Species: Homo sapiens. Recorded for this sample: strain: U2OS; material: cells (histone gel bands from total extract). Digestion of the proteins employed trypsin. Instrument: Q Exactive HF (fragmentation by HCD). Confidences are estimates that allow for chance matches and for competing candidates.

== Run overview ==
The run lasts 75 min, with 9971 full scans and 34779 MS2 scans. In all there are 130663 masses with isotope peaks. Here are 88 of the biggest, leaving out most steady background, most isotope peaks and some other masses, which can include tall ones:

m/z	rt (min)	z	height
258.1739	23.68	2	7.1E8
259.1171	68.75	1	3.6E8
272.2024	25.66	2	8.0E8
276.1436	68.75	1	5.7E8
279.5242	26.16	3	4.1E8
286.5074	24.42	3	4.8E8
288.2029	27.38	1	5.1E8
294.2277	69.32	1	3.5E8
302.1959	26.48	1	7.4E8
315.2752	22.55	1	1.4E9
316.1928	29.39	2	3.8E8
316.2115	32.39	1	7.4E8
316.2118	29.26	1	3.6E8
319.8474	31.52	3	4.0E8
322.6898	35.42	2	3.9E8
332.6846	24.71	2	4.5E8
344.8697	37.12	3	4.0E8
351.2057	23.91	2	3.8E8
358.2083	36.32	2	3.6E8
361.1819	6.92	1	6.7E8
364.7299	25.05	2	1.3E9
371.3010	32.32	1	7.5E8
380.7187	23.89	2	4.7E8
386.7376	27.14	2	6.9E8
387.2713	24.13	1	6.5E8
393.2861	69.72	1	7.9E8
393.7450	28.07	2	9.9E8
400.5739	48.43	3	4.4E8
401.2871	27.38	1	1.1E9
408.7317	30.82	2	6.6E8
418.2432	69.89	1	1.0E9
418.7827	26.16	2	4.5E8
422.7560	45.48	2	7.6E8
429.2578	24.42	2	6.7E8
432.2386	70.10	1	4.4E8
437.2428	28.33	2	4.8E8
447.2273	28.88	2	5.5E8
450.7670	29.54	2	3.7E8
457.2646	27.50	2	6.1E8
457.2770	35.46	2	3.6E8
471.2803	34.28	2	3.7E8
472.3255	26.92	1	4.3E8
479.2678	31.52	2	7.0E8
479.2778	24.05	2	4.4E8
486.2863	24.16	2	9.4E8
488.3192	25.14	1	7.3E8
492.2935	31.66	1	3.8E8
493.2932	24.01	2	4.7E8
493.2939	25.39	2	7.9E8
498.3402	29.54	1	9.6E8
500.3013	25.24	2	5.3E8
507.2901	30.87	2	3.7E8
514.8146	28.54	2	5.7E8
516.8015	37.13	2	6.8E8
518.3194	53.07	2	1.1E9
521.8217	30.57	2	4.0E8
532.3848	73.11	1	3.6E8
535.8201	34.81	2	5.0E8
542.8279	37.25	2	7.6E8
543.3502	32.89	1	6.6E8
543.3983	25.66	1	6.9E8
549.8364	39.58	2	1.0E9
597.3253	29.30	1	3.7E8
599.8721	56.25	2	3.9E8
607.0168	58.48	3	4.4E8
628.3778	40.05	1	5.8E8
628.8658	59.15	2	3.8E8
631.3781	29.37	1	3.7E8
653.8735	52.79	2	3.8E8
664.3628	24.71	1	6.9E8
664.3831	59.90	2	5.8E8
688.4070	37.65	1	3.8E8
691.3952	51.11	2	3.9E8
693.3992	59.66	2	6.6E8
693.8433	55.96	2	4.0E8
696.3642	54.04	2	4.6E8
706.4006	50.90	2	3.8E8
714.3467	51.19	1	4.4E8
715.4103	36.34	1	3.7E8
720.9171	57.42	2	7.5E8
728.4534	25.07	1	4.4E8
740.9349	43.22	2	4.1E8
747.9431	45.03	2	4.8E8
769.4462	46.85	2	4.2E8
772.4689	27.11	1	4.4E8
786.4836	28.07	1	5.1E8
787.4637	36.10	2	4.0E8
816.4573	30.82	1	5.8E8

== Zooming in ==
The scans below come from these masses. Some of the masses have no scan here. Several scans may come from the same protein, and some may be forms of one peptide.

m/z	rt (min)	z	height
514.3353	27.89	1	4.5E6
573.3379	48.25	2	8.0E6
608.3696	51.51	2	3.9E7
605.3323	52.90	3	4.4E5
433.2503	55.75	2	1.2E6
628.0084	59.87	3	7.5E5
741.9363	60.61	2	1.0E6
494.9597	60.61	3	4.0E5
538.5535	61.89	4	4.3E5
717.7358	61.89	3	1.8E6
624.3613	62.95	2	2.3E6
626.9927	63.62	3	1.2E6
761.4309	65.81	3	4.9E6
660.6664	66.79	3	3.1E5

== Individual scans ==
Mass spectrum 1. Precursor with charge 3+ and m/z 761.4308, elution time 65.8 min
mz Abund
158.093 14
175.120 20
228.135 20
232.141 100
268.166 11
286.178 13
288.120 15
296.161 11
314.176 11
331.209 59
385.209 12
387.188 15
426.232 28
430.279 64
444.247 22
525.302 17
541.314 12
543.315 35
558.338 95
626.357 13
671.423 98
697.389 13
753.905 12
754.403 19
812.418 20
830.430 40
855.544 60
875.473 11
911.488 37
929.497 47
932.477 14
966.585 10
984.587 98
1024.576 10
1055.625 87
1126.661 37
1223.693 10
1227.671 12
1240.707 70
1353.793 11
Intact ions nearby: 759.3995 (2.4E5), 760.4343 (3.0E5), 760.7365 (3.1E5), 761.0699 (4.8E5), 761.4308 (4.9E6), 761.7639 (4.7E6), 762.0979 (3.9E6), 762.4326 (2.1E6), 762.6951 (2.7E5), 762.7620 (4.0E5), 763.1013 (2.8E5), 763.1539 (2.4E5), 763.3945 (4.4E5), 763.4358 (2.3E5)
Annotated peaks: y1 +R at 175.120, y2 +G at 232.141, y3 +V at 331.209, y4 +V at 430.279, y5 +Q at 558.338, y6 +L at 671.423, y7 +K(+56.03) at 855.544, y8 +E at 984.587, y9 +A at 1055.625, y10 +A at 1126.661, y11 +N at 1240.707, y12 +I at 1353.793, b4 at 444.247, b5 +V at 543.315, b8 +TAD at 830.430, b9 +V at 929.497, b12 +INA at 1227.671, y1-NH3 at 158.093, y5-NH3 at 541.314, y8-H2O at 966.585, b4-H2O at 426.232, b5-H2O at 525.302, b6-H2O at 626.357, b6-NH3 2+ at 314.176, b7-H2O at 697.389, b8-H2O at 812.418, b9-H2O at 911.488, b10-H2O at 1024.576, internal IN at 228.135, internal TK(+56.03)-H2O at 268.166, internal TK(+56.03) at 286.178, internal TAD at 288.120, internal AEK(+56.03) at 385.209, internal VTAD at 387.188
Possible sequences:
1) SATK(+56.03)VTADVINAAEK(+56.03)LQVVGR (high)
Protein: D-3-phosphoglycerate dehydrogenase (PHGDH, O43175)

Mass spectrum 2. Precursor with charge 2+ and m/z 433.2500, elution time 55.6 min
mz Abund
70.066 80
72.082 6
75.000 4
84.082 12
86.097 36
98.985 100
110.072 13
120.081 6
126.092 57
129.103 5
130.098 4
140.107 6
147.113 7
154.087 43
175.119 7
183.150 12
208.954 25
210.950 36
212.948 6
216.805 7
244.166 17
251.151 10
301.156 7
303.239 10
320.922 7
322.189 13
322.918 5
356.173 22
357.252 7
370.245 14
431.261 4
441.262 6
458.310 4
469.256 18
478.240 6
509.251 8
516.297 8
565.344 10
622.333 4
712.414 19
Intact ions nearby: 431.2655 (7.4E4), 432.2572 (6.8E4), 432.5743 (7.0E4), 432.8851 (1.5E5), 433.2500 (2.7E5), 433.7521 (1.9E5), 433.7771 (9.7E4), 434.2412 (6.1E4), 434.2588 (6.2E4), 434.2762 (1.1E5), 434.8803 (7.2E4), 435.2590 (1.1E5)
Annotated peaks: y1 +K at 147.113, y2 +P at 244.166, y3 +I at 357.252, b4 at 509.251, b5 +I at 622.333, y1-H2O at 129.103, imm. P at 70.066, imm. K-NH3 at 84.082, imm. L/I at 86.097, imm. H at 110.072
Possible sequences:
1) SRQHIPK (moderate)
Protein: Alcohol dehydrogenase 6 (ADH6, P28332), if the peptide is right

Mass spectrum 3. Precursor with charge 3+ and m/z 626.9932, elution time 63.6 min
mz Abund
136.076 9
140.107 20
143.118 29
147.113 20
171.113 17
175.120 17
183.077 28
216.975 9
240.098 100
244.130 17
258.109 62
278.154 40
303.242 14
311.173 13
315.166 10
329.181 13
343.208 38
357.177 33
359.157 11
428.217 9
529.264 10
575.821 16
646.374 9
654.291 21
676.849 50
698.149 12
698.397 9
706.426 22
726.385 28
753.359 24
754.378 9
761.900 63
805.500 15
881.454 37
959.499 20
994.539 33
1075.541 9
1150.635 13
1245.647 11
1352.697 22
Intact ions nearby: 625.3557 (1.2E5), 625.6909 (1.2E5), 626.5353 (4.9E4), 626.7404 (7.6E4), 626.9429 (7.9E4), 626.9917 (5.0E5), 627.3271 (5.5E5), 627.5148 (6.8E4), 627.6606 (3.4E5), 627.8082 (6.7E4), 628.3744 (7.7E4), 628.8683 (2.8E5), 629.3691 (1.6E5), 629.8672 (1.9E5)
Annotated peaks: y1 +K at 147.113, y2 +M at 278.154, y5 +FND at 654.291, y6 +V at 753.359, y7 +K at 881.454, y8 +I at 994.539, y10 +GV at 1150.635, y10 2+ at 575.821, y12 +SD at 1352.697, y12 2+ at 676.849, y13 2+ +V at 726.385, y14 2+ +A at 761.900, b3 +(+42.01)-ASG at 258.109, b4 +V at 357.177, b5 +A at 428.217, b2-H2O at 183.077, b3-H2O at 240.098, a4 at 329.181, internal VA-CO at 143.118, internal VA at 171.113, internal SGV at 244.130, internal SGVA at 315.166, internal VSDG at 359.157
Possible sequences:
1) (+42.01)-ASGVAVSDGVIKVFNDMK (very high)
Protein: Cofilin-1 (CFL1, P23528)

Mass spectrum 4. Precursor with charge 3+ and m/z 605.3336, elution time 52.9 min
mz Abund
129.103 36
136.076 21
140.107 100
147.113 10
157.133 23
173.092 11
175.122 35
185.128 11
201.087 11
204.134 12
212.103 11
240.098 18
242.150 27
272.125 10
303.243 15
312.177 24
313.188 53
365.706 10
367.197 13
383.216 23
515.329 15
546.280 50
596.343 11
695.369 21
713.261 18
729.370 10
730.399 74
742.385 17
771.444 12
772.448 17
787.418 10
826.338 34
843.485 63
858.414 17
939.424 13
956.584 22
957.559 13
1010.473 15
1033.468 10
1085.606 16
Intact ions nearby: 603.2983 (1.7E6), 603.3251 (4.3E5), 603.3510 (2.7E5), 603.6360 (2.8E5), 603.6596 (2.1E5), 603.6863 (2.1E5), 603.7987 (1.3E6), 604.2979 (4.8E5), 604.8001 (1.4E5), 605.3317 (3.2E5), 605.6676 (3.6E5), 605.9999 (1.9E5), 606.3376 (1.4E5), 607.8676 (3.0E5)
Annotated peaks: y1 +R at 175.122, y2 +H at 312.177, y3 +A at 383.216, y4 +Y at 546.280, y5 +K(+56.03) at 730.399, y5 2+ at 365.706, y6 +I at 843.485, y7 +I at 956.584, y8 +E at 1085.606, b1 +(+56.03)-K at 185.128, b2 +G at 242.150, b3 +A at 313.188, b7 at 729.370, b8 +E at 858.414, y12-H2O 2+ at 742.385, a1 at 157.133, imm. Y at 136.076
Possible sequences:
1) (+56.03)-KGAISSEEIIK(+56.03)YAHR (moderate)
2) K(+56.03)GAISSEEIIK(+56.03)YAHR (very low)
Too few site-determining ions to place the modification firmly.
Protein: Mediator of RNA polymerase II transcription subunit 4 (MED4, Q9NPJ6)

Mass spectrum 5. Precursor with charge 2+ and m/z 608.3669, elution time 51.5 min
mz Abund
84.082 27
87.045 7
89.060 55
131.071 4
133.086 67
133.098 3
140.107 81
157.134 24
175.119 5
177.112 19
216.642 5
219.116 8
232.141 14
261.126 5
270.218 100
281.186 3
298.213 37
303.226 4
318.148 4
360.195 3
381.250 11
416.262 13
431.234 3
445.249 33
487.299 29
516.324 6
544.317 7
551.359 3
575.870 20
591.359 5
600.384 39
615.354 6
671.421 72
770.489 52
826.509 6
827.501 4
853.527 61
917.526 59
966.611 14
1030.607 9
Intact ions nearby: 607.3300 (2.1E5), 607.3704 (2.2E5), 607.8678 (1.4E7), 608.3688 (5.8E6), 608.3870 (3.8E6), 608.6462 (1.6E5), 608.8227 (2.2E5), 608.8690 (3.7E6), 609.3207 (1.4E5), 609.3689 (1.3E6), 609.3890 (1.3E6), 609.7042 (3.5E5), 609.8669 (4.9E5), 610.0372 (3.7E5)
Annotated peaks: y1 +R at 175.119, y2 +G at 232.141, y6 at 615.354, b4 at 487.299, b5 +L at 600.384, imm. K-NH3 at 84.082
Possible sequences:
1) IYIPLPSAKGR with an M+1 precursor (very low)
2) SGVKSRIQALR with an M+1 precursor (very low)
The evidence is split between these peptides.
Protein: Katanin p60 ATPase-containing subunit A1 (KATNA1, O75449), if the peptide is right

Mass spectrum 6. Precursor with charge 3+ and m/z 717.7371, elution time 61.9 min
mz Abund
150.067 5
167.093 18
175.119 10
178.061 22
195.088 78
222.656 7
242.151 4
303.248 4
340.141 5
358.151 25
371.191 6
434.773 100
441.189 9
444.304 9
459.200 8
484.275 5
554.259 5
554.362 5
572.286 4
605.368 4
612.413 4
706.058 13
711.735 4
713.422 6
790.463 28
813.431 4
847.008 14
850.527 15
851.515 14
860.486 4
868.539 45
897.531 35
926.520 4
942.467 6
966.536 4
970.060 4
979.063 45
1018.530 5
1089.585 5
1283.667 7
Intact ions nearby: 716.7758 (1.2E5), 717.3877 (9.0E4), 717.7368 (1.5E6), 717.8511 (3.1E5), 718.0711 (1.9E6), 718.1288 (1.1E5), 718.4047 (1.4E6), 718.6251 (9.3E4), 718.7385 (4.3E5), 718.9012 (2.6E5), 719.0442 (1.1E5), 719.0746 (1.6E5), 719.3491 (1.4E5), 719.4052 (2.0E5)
Annotated peaks: y1 +R at 175.119, y3 +RI at 444.304, y3 2+ at 222.656, y7 at 868.539, y7 2+ at 434.773, y10 2+ +IID at 605.368, y13 2+ +GK(+56.03)E at 790.463, y14 2+ +I at 847.008, y15 2+ +T at 897.531, y16 2+ +Y at 979.063, b2 +GH at 195.088, b3 +Y at 358.151, b4 +T at 459.200, b5 +I at 572.286, b7 +GK(+56.03) at 813.431, b8 +E at 942.467, b11 +IID at 1283.667, y7-H2O at 850.527, y7-NH3 at 851.515, y8-NH3 at 966.536, y16-H2O 2+ at 970.060, b3-H2O at 340.141, b4-H2O at 441.189, a2 at 167.093, parent-H2O 3+ at 711.735, internal GK(+56.03) at 242.151, internal GK(+56.03)E at 371.191, internal IGK(+56.03)E at 484.275
Possible sequences:
1) GHYTIGK(+56.03)EIIDPVLDRIR (high)
Protein: Tubulin alpha-4A chain (TUBA4A, P68366)

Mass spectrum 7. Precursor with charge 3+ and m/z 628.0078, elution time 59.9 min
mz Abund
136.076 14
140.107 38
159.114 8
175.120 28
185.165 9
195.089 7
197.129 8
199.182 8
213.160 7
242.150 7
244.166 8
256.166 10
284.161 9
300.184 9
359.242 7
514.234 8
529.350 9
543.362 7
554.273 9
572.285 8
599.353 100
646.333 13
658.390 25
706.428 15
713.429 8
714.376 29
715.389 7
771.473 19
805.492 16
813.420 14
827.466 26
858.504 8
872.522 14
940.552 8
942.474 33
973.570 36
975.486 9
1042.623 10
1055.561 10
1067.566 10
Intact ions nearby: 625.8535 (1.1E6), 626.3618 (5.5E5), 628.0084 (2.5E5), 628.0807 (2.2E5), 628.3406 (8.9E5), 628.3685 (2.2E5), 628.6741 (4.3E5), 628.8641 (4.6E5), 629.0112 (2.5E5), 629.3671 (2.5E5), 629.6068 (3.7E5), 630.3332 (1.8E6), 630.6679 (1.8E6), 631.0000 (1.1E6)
Relative to scan 6, this peptide measures about 269.19 Da lighter. The peaks in common include that scan's b2, b5, b7, b8 and y1. Moved by the same mass, divided by the ion's charge: that scan's y7 to 599.353 (y5 here), y7 2+ to 300.184 (y5 2+ here).
Annotated peaks: y1 +R at 175.120, y5 at 599.353, y5 2+ at 300.184, y6 +D at 714.376, y7 +I at 827.466, y8 +I at 940.552, b2 +GH at 195.089, b5 +YTI at 572.285, b7 +GK(+56.03) at 813.420, b8 +E at 942.474, b9 +I at 1055.561, b5-H2O at 554.273, internal VL-CO at 185.165, internal PV at 197.129, internal VL at 213.160, internal GK(+56.03) at 242.150, imm. Y at 136.076
Possible sequences:
1) GHYTIGK(+56.03)EIIDPVLDR (high)
Protein: Tubulin alpha-4A chain (TUBA4A, P68366)

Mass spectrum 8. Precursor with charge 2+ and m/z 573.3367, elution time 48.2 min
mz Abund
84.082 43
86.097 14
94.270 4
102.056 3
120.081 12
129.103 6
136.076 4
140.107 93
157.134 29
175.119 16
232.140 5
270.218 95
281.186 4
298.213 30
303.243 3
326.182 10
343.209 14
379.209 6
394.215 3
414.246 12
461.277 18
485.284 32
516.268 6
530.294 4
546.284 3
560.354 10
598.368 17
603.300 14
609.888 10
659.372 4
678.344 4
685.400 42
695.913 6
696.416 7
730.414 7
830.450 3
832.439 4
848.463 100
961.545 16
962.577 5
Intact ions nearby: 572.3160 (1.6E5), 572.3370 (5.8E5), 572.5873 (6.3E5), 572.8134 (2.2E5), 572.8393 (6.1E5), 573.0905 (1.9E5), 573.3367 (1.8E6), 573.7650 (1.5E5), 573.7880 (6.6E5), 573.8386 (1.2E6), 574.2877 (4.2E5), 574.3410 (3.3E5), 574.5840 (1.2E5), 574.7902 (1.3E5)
Annotated peaks: y1 +R at 175.119, y3 +PA at 343.209, y4 +A at 414.246, y5 +A at 485.284, y6 +I at 598.368, y7 +S at 685.400, y8 +Y at 848.463, y9 +L at 961.545, b2 +K(+56.03)L at 298.213, b3 +Y at 461.277, y3-NH3 at 326.182, y8-H2O at 830.450, b2-NH3 at 281.186, b4-H2O at 530.294, a1 at 157.134, a2 at 270.218, imm. L/I at 86.097, imm. Y at 136.076
Possible sequences:
1) K(+56.03)LYSIAAPAR (high)
2) (+56.03)-KLYSIAAPAR (very low)
Too few site-determining ions to place the modification firmly.
Protein: Lysophosphatidylserine lipase ABHD12 (ABHD12, Q8N2K0)

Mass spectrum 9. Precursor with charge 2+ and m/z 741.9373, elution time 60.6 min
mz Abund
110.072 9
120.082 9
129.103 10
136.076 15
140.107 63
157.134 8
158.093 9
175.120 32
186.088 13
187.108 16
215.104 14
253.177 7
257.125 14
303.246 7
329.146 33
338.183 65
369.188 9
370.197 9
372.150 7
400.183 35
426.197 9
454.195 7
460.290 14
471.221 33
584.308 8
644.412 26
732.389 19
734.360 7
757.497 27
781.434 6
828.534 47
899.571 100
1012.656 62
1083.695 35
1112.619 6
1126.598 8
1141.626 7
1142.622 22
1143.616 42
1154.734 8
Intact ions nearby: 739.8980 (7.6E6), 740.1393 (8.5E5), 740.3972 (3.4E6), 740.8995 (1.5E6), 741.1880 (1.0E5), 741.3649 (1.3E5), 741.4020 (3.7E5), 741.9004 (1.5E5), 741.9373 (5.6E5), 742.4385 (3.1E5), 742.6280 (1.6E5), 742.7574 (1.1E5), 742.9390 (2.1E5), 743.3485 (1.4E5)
Annotated peaks: y1 +R at 175.120, y3 +TK(+56.03) at 460.290, y4 +K(+56.03) at 644.412, y5 +I at 757.497, y6 +A at 828.534, y7 +A at 899.571, y8 +I at 1012.656, y9 +A at 1083.695, y10 +A at 1154.734, b2 +DV at 215.104, b3 +N at 329.146, b4 +A at 400.183, b5 +A at 471.221, b6 +I at 584.308, y1-NH3 at 158.093, b5-NH3 at 454.195, a2 at 187.108, internal NA at 186.088, internal NAA at 257.125
Possible sequences:
1) DVNAAIAAIK(+56.03)TK(+56.03)R (high)
Protein: Tubulin alpha-4A chain (TUBA4A, P68366)

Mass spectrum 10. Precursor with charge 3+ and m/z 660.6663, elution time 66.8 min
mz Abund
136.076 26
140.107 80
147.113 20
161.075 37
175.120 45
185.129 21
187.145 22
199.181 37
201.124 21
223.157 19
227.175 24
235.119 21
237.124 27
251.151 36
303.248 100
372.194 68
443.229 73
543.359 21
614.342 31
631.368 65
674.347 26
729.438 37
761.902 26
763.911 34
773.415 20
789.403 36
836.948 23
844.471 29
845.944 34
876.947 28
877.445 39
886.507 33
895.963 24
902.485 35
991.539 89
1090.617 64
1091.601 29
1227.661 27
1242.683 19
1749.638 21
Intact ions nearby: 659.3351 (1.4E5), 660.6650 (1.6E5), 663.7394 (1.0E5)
Annotated peaks: y1 +R at 175.120, y4 +IK(+56.03)A at 543.359, y5 +W at 729.438, y6 +D at 844.471, y7 +F at 991.539, y8 +V at 1090.617, y9 +H at 1227.661, y9 2+ at 614.342, y12 2+ +DAL at 763.911, y14 2+ +TY at 895.963, a2 at 161.075, imm. Y at 136.076
Possible sequences:
1) GMTYDALHVFDWIK(+56.03)AR with an M+1 precursor (high)
Protein: Lysophosphatidylserine lipase ABHD12 (ABHD12, Q8N2K0)

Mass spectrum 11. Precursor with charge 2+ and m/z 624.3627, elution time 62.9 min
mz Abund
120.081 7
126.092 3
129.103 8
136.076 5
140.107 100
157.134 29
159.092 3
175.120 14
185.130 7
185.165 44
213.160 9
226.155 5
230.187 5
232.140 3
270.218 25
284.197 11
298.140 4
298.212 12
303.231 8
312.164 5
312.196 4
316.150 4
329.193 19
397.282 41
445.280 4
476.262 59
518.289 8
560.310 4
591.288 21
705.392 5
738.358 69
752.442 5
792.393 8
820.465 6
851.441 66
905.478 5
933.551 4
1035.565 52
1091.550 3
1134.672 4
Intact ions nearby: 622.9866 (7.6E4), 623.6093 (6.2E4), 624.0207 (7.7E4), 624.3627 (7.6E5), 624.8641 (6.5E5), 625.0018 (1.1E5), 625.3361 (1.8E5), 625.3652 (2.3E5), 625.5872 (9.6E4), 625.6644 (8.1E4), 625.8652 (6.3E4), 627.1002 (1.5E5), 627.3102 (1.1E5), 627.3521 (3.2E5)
Annotated peaks: y1 +R at 175.120, y2 +G at 232.140, y3 +P at 329.193, y4 +F at 476.262, y5 +D at 591.288, y6 +F at 738.358, y7 +L at 851.441, y8 +K(+56.03) at 1035.565, y8 2+ at 518.289, b2 +LV at 213.160, b3 +K(+56.03) at 397.282, y3-NH3 at 312.164, a2 at 185.165, internal K(+56.03)L-CO at 270.218, internal VK(+56.03) at 284.197, internal K(+56.03)L at 298.212, internal K(+56.03)LF at 445.280, internal K(+56.03)LFD at 560.310, imm. F at 120.081
Possible sequences:
1) LVK(+56.03)LFDFPGR (high)
Protein: Protein RCC2 (RCC2, Q9P258)

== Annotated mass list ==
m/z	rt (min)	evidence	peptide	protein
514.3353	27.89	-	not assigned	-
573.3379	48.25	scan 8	K(+56.03)LYSIAAPAR (site uncertain)	ABHD12
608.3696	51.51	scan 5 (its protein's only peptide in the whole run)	IYIPLPSAKGR with an M+1 precursor (only a guess)	KATNA1, if the peptide is right (rests on one peptide)
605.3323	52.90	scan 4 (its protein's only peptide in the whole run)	(+56.03)-KGAISSEEIIK(+56.03)YAHR (site uncertain)	MED4 (rests on one peptide)
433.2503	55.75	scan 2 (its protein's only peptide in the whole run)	SRQHIPK (uncertain)	ADH6, if the peptide is right (rests on one peptide)
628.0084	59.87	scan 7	GHYTIGK(+56.03)EIIDPVLDR	TUBA4A
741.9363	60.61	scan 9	DVNAAIAAIK(+56.03)TK(+56.03)R	TUBA4A
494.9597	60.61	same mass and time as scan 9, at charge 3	DVNAAIAAIK(+56.03)TK(+56.03)R	TUBA4A
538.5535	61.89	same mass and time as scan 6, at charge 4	GHYTIGK(+56.03)EIIDPVLDRIR	TUBA4A
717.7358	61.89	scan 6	GHYTIGK(+56.03)EIIDPVLDRIR	TUBA4A
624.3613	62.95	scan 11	LVK(+56.03)LFDFPGR	RCC2
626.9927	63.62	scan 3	(+42.01)-ASGVAVSDGVIKVFNDMK	CFL1
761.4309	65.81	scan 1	SATK(+56.03)VTADVINAAEK(+56.03)LQVVGR	PHGDH
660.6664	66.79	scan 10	GMTYDALHVFDWIK(+56.03)AR with an M+1 precursor	ABHD12

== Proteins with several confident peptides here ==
- Scans 6, 7 and 9: 3 peptides of Tubulin alpha-4A chain (TUBA4A, P68366). These scans cover residues 106-123 and 327-339 of its 448 residues.
- Scans 8 and 10: 2 peptides of Lysophosphatidylserine lipase ABHD12 (ABHD12, Q8N2K0). These scans cover residues 219-234 and 343-352 of its 398 residues.